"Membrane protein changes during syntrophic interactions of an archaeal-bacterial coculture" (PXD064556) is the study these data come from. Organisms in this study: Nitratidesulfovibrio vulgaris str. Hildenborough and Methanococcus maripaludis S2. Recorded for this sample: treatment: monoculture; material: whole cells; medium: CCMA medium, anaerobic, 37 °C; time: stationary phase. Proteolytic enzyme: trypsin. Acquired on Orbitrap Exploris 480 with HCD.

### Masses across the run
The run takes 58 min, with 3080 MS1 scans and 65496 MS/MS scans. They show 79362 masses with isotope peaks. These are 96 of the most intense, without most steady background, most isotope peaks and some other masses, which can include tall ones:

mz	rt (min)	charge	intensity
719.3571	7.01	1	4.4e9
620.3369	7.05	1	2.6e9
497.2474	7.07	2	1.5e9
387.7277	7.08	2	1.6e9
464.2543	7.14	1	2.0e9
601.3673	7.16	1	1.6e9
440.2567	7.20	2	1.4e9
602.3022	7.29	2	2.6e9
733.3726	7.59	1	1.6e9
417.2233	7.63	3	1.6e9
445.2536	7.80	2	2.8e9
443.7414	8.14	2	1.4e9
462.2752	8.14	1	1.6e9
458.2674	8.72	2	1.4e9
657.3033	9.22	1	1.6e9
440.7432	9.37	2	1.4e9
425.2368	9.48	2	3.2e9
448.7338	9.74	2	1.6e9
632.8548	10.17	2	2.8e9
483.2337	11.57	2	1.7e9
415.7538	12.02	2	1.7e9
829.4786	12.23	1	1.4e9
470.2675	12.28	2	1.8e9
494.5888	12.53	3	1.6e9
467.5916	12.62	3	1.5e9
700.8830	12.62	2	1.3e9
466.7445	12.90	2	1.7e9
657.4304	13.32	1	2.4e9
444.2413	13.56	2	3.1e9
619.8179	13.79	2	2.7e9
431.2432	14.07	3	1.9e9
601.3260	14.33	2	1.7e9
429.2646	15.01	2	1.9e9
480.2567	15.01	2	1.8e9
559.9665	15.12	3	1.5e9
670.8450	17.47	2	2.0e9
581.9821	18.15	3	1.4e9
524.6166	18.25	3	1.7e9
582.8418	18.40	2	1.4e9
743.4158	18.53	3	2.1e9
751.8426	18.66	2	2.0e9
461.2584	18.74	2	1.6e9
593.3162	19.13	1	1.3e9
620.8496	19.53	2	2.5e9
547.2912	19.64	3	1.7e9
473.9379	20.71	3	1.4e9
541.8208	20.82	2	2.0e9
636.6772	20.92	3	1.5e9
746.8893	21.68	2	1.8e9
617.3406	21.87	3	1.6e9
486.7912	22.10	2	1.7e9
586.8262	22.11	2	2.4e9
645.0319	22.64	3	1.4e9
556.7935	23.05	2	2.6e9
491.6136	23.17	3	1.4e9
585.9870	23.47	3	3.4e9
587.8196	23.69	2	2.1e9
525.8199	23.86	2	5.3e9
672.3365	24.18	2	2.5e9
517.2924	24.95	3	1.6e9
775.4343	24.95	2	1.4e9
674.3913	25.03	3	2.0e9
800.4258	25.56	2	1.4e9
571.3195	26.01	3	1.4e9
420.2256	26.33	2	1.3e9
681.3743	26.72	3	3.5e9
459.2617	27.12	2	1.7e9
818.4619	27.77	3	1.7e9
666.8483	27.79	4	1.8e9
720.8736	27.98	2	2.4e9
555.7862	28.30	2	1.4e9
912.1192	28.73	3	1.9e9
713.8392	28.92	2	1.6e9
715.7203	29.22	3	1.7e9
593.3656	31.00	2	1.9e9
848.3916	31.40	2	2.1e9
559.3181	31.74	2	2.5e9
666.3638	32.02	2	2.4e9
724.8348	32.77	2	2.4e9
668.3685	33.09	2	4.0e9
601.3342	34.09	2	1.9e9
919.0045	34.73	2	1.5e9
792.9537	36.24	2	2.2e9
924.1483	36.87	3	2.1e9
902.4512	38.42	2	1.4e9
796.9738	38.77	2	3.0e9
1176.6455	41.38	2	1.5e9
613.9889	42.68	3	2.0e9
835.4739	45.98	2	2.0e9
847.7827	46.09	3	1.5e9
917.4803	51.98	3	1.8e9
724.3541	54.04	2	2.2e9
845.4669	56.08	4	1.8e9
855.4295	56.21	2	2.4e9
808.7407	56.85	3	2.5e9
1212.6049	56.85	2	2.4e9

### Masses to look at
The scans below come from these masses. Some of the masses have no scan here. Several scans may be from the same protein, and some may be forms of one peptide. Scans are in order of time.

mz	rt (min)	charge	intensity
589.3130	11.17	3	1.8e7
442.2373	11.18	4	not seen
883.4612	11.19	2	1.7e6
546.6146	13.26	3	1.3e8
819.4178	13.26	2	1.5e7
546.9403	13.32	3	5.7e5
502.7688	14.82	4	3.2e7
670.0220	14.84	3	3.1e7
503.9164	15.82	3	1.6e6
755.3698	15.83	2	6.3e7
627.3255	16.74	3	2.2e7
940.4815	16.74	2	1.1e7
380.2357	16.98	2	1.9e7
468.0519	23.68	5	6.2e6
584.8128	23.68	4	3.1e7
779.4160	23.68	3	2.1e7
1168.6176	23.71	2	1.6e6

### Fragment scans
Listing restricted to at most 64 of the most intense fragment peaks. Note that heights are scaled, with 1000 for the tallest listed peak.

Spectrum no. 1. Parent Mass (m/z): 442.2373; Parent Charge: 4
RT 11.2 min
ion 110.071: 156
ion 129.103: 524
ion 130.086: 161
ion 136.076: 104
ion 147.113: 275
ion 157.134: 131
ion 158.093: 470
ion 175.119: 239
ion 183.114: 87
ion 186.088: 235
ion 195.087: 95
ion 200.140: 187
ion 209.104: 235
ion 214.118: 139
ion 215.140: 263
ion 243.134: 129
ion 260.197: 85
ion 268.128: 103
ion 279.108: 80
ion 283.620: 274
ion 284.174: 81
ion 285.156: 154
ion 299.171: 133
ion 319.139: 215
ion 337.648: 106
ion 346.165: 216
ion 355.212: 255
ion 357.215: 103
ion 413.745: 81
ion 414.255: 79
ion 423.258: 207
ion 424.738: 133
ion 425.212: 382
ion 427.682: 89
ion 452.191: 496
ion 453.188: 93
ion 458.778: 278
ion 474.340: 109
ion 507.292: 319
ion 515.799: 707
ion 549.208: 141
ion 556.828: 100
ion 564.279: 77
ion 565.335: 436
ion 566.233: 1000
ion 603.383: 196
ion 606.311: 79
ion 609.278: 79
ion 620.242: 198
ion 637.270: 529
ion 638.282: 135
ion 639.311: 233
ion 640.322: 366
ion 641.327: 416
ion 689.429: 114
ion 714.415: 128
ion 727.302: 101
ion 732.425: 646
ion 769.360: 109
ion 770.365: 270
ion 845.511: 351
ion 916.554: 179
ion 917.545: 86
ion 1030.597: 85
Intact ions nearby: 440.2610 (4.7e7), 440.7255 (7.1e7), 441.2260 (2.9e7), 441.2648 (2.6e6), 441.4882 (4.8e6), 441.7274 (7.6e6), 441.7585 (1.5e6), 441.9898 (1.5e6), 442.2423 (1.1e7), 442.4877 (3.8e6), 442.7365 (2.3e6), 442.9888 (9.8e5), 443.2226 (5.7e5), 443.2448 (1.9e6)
Interpreted peaks: 147.11 y1; 474.34 y4; 603.38 y5; 732.43 y6; 845.51 y7; 423.26 y7(2+); 916.55 y8; 458.78 y8(2+); 1030.60 y9; 515.80 y9(2+); 565.34 y10(2+); 209.10 b2; 452.19 b4; 566.23 b5; 283.62 b5(2+); 637.27 b6; 319.14 b6(2+); 129.10 y1-H2O; 130.09 y1-NH3; 714.42 y6-H2O; 414.26 y7-H2O(2+); 507.29 y9-NH3(2+); 549.21 b5-NH3; 620.24 b6-NH3; 638.28 b12-NH3(2+); 609.28 a6; 158.09 int. NA-CO; 186.09 int. NA; 200.14 int. AK; 214.12 int. VN; 215.14 int. IE-CO; 243.13 int. IE; 285.16 int. NAV; 299.17 int. NAI; 110.07 imm H
Peptide call: HAENNAVNAIEEAKKK
Certainty: 0.99
Could also be: -

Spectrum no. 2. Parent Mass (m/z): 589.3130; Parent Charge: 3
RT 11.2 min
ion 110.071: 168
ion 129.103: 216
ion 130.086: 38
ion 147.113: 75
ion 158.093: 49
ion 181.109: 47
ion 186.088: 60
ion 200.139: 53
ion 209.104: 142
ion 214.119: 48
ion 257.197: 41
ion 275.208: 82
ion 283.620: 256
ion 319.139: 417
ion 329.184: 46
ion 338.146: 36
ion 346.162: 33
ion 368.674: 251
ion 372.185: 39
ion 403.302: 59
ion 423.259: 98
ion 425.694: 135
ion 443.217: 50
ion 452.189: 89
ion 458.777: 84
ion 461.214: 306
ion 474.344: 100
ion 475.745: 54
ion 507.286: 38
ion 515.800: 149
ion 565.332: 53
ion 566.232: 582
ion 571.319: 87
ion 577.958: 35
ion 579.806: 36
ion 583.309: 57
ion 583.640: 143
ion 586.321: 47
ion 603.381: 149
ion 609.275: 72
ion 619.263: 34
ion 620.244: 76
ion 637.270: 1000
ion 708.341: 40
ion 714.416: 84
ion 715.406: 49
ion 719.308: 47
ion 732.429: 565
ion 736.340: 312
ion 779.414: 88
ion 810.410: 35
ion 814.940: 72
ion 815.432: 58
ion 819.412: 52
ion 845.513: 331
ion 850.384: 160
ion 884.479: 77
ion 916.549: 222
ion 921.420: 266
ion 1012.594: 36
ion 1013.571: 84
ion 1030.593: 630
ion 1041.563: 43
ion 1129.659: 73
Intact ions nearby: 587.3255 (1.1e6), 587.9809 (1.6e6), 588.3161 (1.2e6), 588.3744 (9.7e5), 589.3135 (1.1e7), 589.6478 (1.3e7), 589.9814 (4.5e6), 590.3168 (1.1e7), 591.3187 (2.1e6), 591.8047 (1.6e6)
Same neutral mass as scan 1, at another charge and at about the same time. Recurring here: scan 1's y6, y7, y7(2+), y8, y8(2+), y9, y9(2+) and y10(2+).
Interpreted peaks: 147.11 y1; 275.21 y2; 403.30 y3; 474.34 y4; 603.38 y5; 732.43 y6; 845.51 y7; 423.26 y7(2+); 916.55 y8; 458.78 y8(2+); 1030.59 y9; 515.80 y9(2+); 1129.66 y10; 565.33 y10(2+); 779.41 y14(2+); 814.94 y15(2+); 209.10 b2; 338.15 b3; 452.19 b4; 566.23 b5; 283.62 b5(2+); 637.27 b6; 319.14 b6(2+); 736.34 b7; 368.67 b7(2+); 850.38 b8; 425.69 b8(2+); 921.42 b9; 461.21 b9(2+); 810.41 b15(2+); 129.10 y1-H2O; 130.09 y1-NH3; 257.20 y2-H2O; 714.42 y6-H2O; 715.41 y6-NH3; 1013.57 y9-NH3; 507.29 y9-NH3(2+); 619.26 b6-H2O; 620.24 b6-NH3; 719.31 b7-NH3; 181.11 a2; 609.28 a6; 708.34 a7; 583.31 p-H2O(3+); 583.64 p-NH3(3+); 158.09 int. NA-CO; 186.09 int. NA; 200.14 int. AK; 214.12 int. VN; 329.18 int. EAK; 443.22 int. AIEE; 110.07 imm H
Peptide call: HAENNAVNAIEEAKKK
Certainty: 0.99
Could also be: -

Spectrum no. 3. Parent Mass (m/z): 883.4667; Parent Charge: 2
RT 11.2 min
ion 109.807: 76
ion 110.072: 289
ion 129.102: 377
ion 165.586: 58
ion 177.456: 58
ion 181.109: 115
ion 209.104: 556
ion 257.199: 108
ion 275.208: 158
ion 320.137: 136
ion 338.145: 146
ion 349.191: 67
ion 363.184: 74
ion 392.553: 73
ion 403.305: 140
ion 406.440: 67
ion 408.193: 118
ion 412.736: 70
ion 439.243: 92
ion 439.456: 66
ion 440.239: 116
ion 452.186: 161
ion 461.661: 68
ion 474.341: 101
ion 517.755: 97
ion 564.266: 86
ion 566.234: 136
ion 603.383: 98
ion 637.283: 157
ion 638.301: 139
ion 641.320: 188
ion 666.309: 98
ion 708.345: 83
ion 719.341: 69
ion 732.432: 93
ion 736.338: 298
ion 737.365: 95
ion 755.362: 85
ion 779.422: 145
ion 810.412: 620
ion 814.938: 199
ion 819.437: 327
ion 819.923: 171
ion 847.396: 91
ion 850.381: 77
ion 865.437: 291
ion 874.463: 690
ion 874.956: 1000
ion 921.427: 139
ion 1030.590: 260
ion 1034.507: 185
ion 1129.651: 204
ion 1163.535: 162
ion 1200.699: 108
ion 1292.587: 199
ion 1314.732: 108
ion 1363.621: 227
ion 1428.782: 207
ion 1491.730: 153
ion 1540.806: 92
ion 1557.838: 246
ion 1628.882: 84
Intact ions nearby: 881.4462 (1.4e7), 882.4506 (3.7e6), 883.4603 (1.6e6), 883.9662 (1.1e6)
The same neutral mass as scan 1, at another charge and at about the same time. The peaks in common include scan 1's b2, b4, b5, y4, y5, y6 and y9.
Interpreted peaks: 275.21 y2; 403.31 y3; 474.34 y4; 603.38 y5; 732.43 y6; 1030.59 y9; 1129.65 y10; 1200.70 y11; 1314.73 y12; 1428.78 y13; 1557.84 y14; 779.42 y14(2+); 1628.88 y15; 814.94 y15(2+); 209.10 b2; 338.15 b3; 452.19 b4; 566.23 b5; 736.34 b7; 850.38 b8; 921.43 b9; 1034.51 b10; 517.76 b10(2+); 1163.54 b11; 1292.59 b12; 1363.62 b13; 1491.73 b14; 810.41 b15(2+); 129.10 y1-H2O; 257.20 y2-H2O; 1540.81 y14-NH3; 320.14 b3-H2O; 737.37 b14-H2O(2+); 181.11 a2; 708.35 a7; 874.46 p-H2O(2+); 874.96 p-NH3(2+); 110.07 imm H
Peptide call: HAENNAVNAIEEAKKK
Certainty: 0.99
Could also be: -

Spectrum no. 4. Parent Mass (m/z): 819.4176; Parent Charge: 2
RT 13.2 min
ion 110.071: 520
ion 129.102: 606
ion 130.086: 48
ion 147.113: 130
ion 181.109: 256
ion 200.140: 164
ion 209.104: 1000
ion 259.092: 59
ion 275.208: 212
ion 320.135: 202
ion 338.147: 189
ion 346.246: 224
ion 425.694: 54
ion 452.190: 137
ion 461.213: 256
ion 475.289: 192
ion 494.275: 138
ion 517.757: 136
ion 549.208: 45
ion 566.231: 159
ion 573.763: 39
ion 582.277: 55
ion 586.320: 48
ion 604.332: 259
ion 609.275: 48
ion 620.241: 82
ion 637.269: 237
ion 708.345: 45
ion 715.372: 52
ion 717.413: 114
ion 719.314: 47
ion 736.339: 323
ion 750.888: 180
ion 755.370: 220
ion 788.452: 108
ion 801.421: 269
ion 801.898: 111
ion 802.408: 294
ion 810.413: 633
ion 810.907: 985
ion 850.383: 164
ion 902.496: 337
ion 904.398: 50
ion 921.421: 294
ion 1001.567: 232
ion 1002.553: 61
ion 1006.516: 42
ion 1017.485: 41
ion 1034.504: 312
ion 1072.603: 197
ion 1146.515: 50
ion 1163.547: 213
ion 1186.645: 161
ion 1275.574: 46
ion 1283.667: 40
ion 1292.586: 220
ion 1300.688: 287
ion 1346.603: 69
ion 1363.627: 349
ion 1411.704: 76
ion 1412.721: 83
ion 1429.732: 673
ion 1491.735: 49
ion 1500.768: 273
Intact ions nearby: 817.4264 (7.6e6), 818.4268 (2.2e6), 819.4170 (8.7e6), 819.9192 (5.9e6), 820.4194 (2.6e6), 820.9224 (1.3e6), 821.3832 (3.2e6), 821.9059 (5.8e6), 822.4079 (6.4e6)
Compared with scan 2, this peptide measures about 128.10 Da lighter. The peaks in common include that scan's b6, b7, b8, b8(2+), b9, b9(2+), y1 and y2. Moved by the same mass: that scan's y4 to 346.25 (y3 here), y5 to 475.29 (y4 here), y6 to 604.33 (y5 here), y7 to 717.41 (y6 here), y8 to 788.45 (y7 here).
Interpreted peaks: 147.11 y1; 275.21 y2; 346.25 y3; 475.29 y4; 604.33 y5; 717.41 y6; 788.45 y7; 902.50 y8; 1001.57 y9; 1072.60 y10; 1186.65 y11; 1300.69 y12; 1429.73 y13; 715.37 y13(2+); 1500.77 y14; 750.89 y14(2+); 209.10 b2; 338.15 b3; 452.19 b4; 566.23 b5; 637.27 b6; 736.34 b7; 850.38 b8; 425.69 b8(2+); 921.42 b9; 461.21 b9(2+); 1034.50 b10; 517.76 b10(2+); 1163.55 b11; 582.28 b11(2+); 1292.59 b12; 1363.63 b13; 1491.74 b14; 129.10 y1-H2O; 130.09 y1-NH3; 586.32 y5-H2O; 1283.67 y12-NH3; 320.14 b3-H2O; 549.21 b5-NH3; 620.24 b6-NH3; 719.31 b7-NH3; 904.40 b9-NH3; 1017.49 b10-NH3; 1146.52 b11-NH3; 573.76 b11-NH3(2+); 1275.57 b12-NH3; 1346.60 b13-NH3; 181.11 a2; 609.28 a6; 708.35 a7; 1006.52 a10; 810.41 p-H2O(2+); 810.91 p-NH3(2+); 200.14 int. AK; 259.09 int. EE; 110.07 imm H
Peptide call: HAENNAVNAIEEAKK
Certainty: 0.99
Could also be: -

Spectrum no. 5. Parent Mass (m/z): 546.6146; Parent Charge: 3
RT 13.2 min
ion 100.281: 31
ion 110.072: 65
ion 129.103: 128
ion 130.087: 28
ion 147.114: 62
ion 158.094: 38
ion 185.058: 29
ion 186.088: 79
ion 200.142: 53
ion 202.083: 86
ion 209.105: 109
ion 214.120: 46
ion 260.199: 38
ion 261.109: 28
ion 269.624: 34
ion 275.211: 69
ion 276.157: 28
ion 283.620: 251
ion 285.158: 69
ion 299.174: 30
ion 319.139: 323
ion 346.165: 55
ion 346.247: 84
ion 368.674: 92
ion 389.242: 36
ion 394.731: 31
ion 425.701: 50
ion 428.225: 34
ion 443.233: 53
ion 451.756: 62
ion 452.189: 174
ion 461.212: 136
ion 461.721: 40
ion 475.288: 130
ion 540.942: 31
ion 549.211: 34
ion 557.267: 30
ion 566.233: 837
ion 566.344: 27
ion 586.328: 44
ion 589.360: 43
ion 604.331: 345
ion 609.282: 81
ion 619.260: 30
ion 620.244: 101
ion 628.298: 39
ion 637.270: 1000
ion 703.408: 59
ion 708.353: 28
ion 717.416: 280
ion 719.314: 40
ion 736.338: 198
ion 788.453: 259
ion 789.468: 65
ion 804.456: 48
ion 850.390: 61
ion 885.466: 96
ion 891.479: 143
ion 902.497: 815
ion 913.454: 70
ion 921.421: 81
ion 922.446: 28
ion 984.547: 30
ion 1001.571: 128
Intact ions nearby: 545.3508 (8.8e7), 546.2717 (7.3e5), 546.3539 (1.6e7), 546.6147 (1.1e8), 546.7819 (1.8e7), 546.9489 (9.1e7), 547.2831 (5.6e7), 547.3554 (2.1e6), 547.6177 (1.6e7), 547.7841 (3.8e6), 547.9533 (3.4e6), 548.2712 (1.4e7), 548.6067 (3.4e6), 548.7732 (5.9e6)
The same neutral mass as scan 4, at another charge and at about the same time. The peaks in common include that scan's y2, y3, y4, y5, y6, y7, y8 and y9.
Interpreted peaks: 147.11 y1; 275.21 y2; 346.25 y3; 475.29 y4; 604.33 y5; 717.42 y6; 788.45 y7; 394.73 y7(2+); 902.50 y8; 451.76 y8(2+); 1001.57 y9; 209.11 b2; 452.19 b4; 566.23 b5; 283.62 b5(2+); 637.27 b6; 319.14 b6(2+); 736.34 b7; 368.67 b7(2+); 850.39 b8; 425.70 b8(2+); 921.42 b9; 461.21 b9(2+); 129.10 y1-H2O; 130.09 y1-NH3; 586.33 y5-H2O; 885.47 y8-NH3; 443.23 y8-NH3(2+); 984.55 y9-NH3; 549.21 b5-NH3; 619.26 b6-H2O; 620.24 b6-NH3; 719.31 b7-NH3; 540.94 p-NH3(3+); 158.09 int. NA-CO; 186.09 int. NA; 200.14 int. AK; 214.12 int. VN; 285.16 int. NAV; 299.17 int. NAI; 110.07 imm H
Peptide call: HAENNAVNAIEEAKK
Certainty: 0.99
Could also be: -

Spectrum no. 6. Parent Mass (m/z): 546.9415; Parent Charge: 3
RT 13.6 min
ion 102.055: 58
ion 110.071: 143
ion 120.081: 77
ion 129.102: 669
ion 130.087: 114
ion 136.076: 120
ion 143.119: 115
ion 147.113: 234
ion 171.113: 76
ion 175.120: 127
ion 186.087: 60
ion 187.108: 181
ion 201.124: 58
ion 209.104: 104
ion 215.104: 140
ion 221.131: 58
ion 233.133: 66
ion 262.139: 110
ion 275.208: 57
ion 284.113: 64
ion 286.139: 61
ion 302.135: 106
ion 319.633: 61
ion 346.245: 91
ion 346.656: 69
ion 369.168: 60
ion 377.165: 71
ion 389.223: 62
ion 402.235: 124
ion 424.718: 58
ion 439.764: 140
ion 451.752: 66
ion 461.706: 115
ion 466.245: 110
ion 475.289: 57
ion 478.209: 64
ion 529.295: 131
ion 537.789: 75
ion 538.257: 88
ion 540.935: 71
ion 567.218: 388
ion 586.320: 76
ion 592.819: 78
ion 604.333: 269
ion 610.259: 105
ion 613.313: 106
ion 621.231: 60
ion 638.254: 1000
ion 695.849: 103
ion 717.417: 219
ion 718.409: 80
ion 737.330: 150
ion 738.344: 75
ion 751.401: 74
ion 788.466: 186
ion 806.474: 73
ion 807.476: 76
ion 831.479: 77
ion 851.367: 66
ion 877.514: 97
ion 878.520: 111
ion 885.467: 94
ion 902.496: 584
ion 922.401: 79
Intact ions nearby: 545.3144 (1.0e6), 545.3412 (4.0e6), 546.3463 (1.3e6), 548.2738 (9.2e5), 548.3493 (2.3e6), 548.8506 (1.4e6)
Relative to scan 5, the neutral mass is about 0.98 Da heavier. Shared peaks include that scan's y1, y2, y3, y4, y5, y6, y8 and y8(2+). Shifted by that mass, divided by the ion's charge: that scan's b5 to 567.22, b5(2+) to 284.11, b6 to 638.25, b6(2+) to 319.63, b7 to 737.33.
Interpreted peaks: 147.11 y1; 275.21 y2; 346.25 y3; 475.29 y4; 604.33 y5; 717.42 y6; 902.50 y8; 451.75 y8(2+); 209.10 b2; 567.22 b5; 284.11 b5(2+); 638.25 b6; 319.63 b6(2+); 737.33 b7; 369.17 b7(2+); 851.37 b8; 922.40 b9; 461.71 b9(2+); 129.10 y1-H2O; 130.09 y1-NH3; 586.32 y5-H2O; 885.47 y8-NH3; 621.23 b6-NH3; 738.34 b14-NH3(2+); 610.26 a6; 540.94 p-H2O(3+); 143.12 int. AV-CO; 171.11 int. AV; 186.09 int. NA; 286.14 int. N(deam)AV; 102.06 imm E; 110.07 imm H
Peptide call: HAENN(deam)AVNAIEEAKK
Certainty: 0.60
Could also be: HAEN(deam)NAVNAIEEAKK (confidence 0.35)

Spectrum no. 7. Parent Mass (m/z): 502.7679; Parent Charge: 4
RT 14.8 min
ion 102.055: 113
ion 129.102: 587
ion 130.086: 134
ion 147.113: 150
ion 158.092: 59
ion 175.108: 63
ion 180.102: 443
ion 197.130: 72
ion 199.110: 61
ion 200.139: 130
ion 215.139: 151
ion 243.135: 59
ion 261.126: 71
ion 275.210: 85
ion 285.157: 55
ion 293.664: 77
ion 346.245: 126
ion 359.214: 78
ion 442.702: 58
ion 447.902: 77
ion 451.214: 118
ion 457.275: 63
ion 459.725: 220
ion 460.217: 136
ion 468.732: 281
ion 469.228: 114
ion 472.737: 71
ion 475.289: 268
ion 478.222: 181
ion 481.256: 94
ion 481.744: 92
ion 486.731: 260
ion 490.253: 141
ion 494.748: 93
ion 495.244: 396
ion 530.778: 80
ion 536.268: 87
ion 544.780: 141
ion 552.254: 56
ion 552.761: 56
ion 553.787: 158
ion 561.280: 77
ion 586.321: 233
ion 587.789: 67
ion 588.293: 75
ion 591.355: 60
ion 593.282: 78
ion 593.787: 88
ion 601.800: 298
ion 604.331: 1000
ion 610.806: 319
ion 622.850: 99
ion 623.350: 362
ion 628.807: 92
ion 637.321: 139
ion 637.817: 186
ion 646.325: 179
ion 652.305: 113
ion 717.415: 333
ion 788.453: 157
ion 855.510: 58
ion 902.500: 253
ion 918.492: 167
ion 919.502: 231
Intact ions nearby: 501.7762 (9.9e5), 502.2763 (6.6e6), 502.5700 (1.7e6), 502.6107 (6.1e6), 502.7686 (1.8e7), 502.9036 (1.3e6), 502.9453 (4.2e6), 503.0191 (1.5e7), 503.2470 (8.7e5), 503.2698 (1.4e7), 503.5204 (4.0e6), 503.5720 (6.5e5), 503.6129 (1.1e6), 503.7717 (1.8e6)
Relative to scan 5, this peptide measures about 370.22 Da heavier. Recurring here: that scan's y1, y2, y3, y4, y5, y6, y7 and y8. Shifted by that mass, divided by the ion's charge: scan 5's b5(2+) to 468.73 (b8(2+) here), b7(2+) to 553.79 (b10(2+) here), b8(2+) to 610.81 (b11(2+) here), b9(2+) to 646.33 (b12(2+) here).
Interpreted peaks: 147.11 y1; 275.21 y2; 346.25 y3; 475.29 y4; 604.33 y5; 717.42 y6; 359.21 y6(2+); 788.45 y7; 902.50 y8; 243.14 b2; 468.73 b8(2+); 553.79 b10(2+); 610.81 b11(2+); 646.33 b12(2+); 129.10 y1-H2O; 130.09 y1-NH3; 457.28 y4-H2O; 586.32 y5-H2O; 293.66 y5-H2O(2+); 459.73 b8-H2O(2+); 460.22 b8-NH3(2+); 495.24 b9-H2O(2+); 544.78 b10-H2O(2+); 601.80 b11-H2O(2+); 637.32 b12-H2O(2+); 637.82 b12-NH3(2+); 102.06 a1; 215.14 a2; 200.14 int. AK; 285.16 int. NAV
Peptide call: EIKHAENNAVNAIEEAKK
Certainty: 0.99
Could also be: -

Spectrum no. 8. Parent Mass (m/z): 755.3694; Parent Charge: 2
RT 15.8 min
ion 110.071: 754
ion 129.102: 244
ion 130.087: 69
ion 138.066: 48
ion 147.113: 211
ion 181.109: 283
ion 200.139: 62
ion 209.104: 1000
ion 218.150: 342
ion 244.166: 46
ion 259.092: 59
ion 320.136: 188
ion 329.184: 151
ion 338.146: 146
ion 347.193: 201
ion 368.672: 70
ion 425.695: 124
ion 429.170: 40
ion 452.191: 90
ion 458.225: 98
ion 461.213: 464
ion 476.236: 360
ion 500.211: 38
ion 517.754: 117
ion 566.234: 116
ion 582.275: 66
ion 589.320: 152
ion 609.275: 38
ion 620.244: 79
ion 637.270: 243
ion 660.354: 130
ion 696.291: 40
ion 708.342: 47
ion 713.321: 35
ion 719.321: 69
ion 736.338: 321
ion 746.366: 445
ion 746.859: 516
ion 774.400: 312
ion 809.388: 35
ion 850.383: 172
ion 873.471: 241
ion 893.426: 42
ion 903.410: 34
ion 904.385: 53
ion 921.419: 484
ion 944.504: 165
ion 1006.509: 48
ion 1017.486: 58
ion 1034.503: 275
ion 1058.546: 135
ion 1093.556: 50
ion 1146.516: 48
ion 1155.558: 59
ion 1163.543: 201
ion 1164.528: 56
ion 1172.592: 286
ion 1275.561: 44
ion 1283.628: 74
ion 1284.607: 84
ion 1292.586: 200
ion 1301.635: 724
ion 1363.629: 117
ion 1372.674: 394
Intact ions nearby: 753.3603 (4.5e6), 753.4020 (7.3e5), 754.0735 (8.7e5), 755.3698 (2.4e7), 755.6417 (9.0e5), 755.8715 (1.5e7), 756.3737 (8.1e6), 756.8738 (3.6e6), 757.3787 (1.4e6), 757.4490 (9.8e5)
Against scan 4, the neutral mass is about 128.10 Da lighter. Recurring here: scan 4's b9(2+), b10, b10(2+), b11, b11(2+), b12, b13 and y1. Shifted by that mass: scan 4's y3 to 218.15 (y2 here), y4 to 347.19 (y3 here), y5 to 476.24 (y4 here), y6 to 589.32 (y5 here), y7 to 660.35 (y6 here).
Interpreted peaks: 147.11 y1; 218.15 y2; 347.19 y3; 476.24 y4; 589.32 y5; 660.35 y6; 774.40 y7; 873.47 y8; 944.50 y9; 1058.55 y10; 1172.59 y11; 1301.64 y12; 1372.67 y13; 209.10 b2; 338.15 b3; 452.19 b4; 566.23 b5; 637.27 b6; 736.34 b7; 368.67 b7(2+); 850.38 b8; 425.70 b8(2+); 921.42 b9; 461.21 b9(2+); 1034.50 b10; 517.75 b10(2+); 1163.54 b11; 582.28 b11(2+); 1292.59 b12; 1363.63 b13; 129.10 y1-H2O; 130.09 y1-NH3; 200.14 y2-H2O; 329.18 y3-H2O; 458.23 y4-H2O; 1155.56 y11-NH3; 1283.63 y12-H2O; 1284.61 y12-NH3; 320.14 b3-H2O; 620.24 b6-NH3; 903.41 b9-H2O; 904.39 b9-NH3; 1017.49 b10-NH3; 1146.52 b11-NH3; 1275.56 b12-NH3; 181.11 a2; 609.28 a6; 708.34 a7; 893.43 a9; 1006.51 a10; 746.37 p-H2O(2+); 746.86 p-NH3(2+); 259.09 int. EE; 429.17 int. AENN; 110.07 imm H
Peptide call: HAENNAVNAIEEAK
Certainty: 0.99
Could also be: -

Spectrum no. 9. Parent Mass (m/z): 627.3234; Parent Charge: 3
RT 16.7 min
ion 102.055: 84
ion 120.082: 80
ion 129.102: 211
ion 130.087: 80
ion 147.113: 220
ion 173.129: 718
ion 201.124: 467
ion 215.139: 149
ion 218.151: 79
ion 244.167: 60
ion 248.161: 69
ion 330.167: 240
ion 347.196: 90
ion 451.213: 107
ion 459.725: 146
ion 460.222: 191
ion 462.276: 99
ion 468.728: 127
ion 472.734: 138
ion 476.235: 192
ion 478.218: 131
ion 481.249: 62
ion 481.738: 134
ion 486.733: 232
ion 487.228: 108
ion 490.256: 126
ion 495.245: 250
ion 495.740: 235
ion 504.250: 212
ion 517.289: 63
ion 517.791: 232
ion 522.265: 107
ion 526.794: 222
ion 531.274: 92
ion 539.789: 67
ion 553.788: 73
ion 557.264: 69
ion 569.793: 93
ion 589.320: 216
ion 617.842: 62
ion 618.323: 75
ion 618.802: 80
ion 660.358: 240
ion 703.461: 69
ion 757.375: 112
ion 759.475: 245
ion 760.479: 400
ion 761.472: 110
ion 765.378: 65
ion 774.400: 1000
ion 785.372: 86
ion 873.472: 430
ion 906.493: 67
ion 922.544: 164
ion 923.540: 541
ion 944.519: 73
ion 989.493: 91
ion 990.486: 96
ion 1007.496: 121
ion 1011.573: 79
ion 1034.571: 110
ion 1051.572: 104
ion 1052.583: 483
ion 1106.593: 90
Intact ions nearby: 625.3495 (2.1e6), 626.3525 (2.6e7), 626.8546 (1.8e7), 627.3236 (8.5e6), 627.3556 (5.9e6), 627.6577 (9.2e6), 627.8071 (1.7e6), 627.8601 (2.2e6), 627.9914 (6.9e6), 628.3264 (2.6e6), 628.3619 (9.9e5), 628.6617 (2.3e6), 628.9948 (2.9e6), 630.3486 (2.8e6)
Compared with scan 7, the neutral mass is about 128.09 Da lighter. The peaks in common include scan 7's b8(2+), b10(2+) and y1. Moved by the same mass: scan 7's y3 to 218.15 (y2 here), y4 to 347.20 (y3 here), y5 to 476.24 (y4 here), y6 to 589.32 (y5 here), y7 to 660.36 (y6 here).
Interpreted peaks: 147.11 y1; 218.15 y2; 347.20 y3; 476.24 y4; 589.32 y5; 660.36 y6; 774.40 y7; 873.47 y8; 944.52 y9; 468.73 b8(2+); 1007.50 b9; 504.25 b9(2+); 553.79 b10(2+); 129.10 y1-H2O; 130.09 y1-NH3; 201.12 y2-NH3; 330.17 y3-NH3; 757.38 y7-NH3; 459.73 b8-H2O(2+); 460.22 b8-NH3(2+); 989.49 b9-H2O; 495.25 b9-H2O(2+); 495.74 b9-NH3(2+); 102.06 a1; 215.14 a2
Peptide call: EIKHAENNAVNAIEEAK
Certainty: 0.99
Could also be: -

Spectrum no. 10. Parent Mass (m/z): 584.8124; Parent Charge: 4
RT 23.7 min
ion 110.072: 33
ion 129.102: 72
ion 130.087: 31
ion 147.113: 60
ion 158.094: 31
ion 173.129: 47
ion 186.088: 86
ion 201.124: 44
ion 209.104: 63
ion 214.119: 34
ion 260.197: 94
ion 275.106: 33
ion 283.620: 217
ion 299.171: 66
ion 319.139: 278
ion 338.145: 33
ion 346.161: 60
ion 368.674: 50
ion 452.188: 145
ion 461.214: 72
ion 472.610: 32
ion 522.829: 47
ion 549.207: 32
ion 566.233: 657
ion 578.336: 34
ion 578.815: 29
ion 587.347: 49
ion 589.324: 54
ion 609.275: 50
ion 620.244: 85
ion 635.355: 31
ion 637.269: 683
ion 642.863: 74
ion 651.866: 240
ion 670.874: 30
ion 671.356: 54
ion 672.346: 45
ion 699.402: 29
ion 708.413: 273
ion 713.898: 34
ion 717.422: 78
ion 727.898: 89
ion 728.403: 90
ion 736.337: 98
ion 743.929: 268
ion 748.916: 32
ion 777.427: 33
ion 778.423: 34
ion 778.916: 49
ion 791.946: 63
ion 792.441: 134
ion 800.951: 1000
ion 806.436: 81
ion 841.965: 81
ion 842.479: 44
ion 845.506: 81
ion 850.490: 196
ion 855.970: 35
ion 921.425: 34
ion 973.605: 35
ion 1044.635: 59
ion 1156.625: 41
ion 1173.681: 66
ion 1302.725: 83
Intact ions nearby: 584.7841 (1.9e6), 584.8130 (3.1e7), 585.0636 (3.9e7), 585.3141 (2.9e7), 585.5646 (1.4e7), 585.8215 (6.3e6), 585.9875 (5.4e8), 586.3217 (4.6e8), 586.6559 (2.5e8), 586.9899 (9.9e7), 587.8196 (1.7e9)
Compared with scan 1, this peptide measures about 570.30 Da heavier. Shared peaks include scan 1's b2, b4, b5, b5(2+), b6, b6(2+) and y1. Moved by the same mass, divided by the ion's charge: that scan's y4 to 1044.64 (y9 here), y5 to 1173.68 (y10 here), y6 to 1302.73 (y11 here), y7(2+) to 708.41 (y12(2+) here), y8(2+) to 743.93 (y13(2+) here).
Interpreted peaks: 147.11 y1; 260.20 y2; 589.32 y5; 717.42 y6; 845.51 y7; 973.61 y8; 1044.64 y9; 522.83 y9(2+); 1173.68 y10; 587.35 y10(2+); 1302.73 y11; 651.87 y11(2+); 708.41 y12(2+); 472.61 y12(3+); 743.93 y13(2+); 800.95 y14(2+); 850.49 y15(2+); 209.10 b2; 338.15 b3; 452.19 b4; 566.23 b5; 283.62 b5(2+); 637.27 b6; 319.14 b6(2+); 736.34 b7; 368.67 b7(2+); 921.43 b9; 461.21 b9(2+); 129.10 y1-H2O; 130.09 y1-NH3; 699.40 y6-H2O; 578.34 y10-H2O(2+); 642.86 y11-H2O(2+); 791.95 y14-H2O(2+); 792.44 y14-NH3(2+); 841.97 y15-NH3(2+); 549.21 b5-NH3; 275.11 b5-NH3(2+); 620.24 b6-NH3; 609.28 a6; 158.09 int. NA-CO; 186.09 int. NA; 214.12 int. VN; 299.17 int. NAI; 110.07 imm H
Peptide call: HAENNAVNAIEEAKKKAEEIK
Certainty: 0.99
Could also be: -

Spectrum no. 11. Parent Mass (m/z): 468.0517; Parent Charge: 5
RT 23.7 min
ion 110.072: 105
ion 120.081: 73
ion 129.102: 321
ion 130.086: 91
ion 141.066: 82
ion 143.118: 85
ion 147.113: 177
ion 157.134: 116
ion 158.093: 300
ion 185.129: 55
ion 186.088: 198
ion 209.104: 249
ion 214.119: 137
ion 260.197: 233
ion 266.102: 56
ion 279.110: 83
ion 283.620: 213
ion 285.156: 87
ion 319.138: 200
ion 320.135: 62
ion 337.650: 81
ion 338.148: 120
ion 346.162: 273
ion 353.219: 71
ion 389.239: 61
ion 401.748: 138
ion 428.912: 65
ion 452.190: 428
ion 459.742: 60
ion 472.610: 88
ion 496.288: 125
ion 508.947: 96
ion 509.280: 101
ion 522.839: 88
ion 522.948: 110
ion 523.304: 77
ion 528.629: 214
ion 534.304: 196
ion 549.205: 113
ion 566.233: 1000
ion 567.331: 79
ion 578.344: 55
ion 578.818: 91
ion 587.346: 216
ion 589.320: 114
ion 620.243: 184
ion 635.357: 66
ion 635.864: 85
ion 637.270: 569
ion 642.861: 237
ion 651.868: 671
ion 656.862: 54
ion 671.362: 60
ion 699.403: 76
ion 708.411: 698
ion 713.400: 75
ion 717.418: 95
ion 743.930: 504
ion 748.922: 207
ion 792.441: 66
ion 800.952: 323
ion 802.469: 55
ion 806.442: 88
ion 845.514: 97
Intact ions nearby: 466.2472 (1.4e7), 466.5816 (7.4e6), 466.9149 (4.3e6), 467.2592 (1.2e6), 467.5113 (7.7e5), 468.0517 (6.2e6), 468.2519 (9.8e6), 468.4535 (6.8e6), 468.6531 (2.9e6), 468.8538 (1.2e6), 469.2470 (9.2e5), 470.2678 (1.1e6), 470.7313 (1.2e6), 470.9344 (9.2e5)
Same neutral mass as scan 10, in a different charge state and at about the same time. Recurring here: that scan's y6, y7, y10(2+), y11(2+), y12(2+), y12(3+), y13(2+) and y14(2+).
Interpreted peaks: 147.11 y1; 260.20 y2; 389.24 y3; 589.32 y5; 717.42 y6; 845.51 y7; 587.35 y10(2+); 651.87 y11(2+); 708.41 y12(2+); 472.61 y12(3+); 743.93 y13(2+); 496.29 y13(3+); 800.95 y14(2+); 534.30 y14(3+); 567.33 y15(3+); 209.10 b2; 338.15 b3; 452.19 b4; 566.23 b5; 283.62 b5(2+); 637.27 b6; 319.14 b6(2+); 129.10 y1-H2O; 130.09 y1-NH3; 699.40 y6-H2O; 578.34 y10-H2O(2+); 642.86 y11-H2O(2+); 792.44 y14-NH3(2+); 320.14 b3-H2O; 549.21 b5-NH3; 620.24 b6-NH3; 157.13 int. AI-CO; 158.09 int. NA-CO; 185.13 int. AI; 186.09 int. NA; 214.12 int. VN; 285.16 int. NAV; 110.07 imm H
Peptide call: HAENNAVNAIEEAKKKAEEIK
Certainty: 0.99
Could also be: -

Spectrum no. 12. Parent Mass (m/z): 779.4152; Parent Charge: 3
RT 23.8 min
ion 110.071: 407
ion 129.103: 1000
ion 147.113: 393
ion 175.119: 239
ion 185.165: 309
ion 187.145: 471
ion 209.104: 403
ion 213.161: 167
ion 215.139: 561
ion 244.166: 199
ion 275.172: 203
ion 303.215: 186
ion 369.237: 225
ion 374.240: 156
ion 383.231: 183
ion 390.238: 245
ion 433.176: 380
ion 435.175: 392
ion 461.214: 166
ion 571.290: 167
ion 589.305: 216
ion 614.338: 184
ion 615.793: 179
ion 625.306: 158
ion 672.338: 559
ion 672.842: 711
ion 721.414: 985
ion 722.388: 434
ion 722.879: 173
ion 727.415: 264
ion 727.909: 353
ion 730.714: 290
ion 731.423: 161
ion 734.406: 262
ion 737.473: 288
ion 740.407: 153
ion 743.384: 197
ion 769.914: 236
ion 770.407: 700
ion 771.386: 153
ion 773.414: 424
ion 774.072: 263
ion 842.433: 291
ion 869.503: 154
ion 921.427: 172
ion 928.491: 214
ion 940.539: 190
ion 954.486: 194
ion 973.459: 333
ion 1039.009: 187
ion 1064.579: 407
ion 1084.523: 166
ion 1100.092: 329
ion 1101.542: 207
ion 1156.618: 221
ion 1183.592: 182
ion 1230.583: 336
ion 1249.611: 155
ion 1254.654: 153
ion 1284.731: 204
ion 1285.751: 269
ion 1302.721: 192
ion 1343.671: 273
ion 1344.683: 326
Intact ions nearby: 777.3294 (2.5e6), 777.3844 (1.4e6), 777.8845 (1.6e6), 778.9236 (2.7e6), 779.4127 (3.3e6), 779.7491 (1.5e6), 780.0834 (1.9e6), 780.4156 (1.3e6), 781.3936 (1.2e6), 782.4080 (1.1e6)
The same neutral mass as scan 10, in a different charge state and at about the same time. The peaks in common include that scan's b2, b9, b9(2+), y1 and y11.
Interpreted peaks: 147.11 y1; 1302.72 y11; 1064.58 y19(2+); 1100.09 y20(2+); 209.10 b2; 921.43 b9; 461.21 b9(2+); 1039.01 b19(2+); 129.10 y1-H2O; 1284.73 y11-H2O; 773.41 p-H2O(3+); 110.07 imm H
Peptide call: HAENNAVNAIEEAKKKAEEIK
Certainty: 0.90
Could also be: -

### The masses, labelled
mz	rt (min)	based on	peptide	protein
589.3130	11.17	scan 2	HAENNAVNAIEEAKKK	atpH
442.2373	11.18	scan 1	HAENNAVNAIEEAKKK	atpH
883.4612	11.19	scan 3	HAENNAVNAIEEAKKK	atpH
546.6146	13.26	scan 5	HAENNAVNAIEEAKK	atpH
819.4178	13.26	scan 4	HAENNAVNAIEEAKK	atpH
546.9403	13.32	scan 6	HAENN(deam)AVNAIEEAKK (site uncertain)	atpH
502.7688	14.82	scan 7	EIKHAENNAVNAIEEAKK	atpH
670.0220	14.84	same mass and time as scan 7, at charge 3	EIKHAENNAVNAIEEAKK	atpH
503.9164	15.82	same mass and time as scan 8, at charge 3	HAENNAVNAIEEAK	atpH
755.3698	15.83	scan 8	HAENNAVNAIEEAK	atpH
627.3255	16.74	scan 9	EIKHAENNAVNAIEEAK	atpH
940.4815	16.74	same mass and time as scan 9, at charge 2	EIKHAENNAVNAIEEAK	atpH
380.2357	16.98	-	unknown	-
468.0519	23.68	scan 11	HAENNAVNAIEEAKKKAEEIK	atpH
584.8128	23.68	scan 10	HAENNAVNAIEEAKKKAEEIK	atpH
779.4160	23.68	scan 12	HAENNAVNAIEEAKKKAEEIK	atpH
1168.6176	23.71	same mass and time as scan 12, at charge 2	HAENNAVNAIEEAKKKAEEIK	atpH

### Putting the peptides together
- Scans 1, 2, 3, 4, 5, 6, 7, 8, 9, 10, 11 and 12: 6 peptides of A1A0 ATPase, subunit H (atpH, Q6LYF3). These scans cover residues 9-32 of its 102 residues.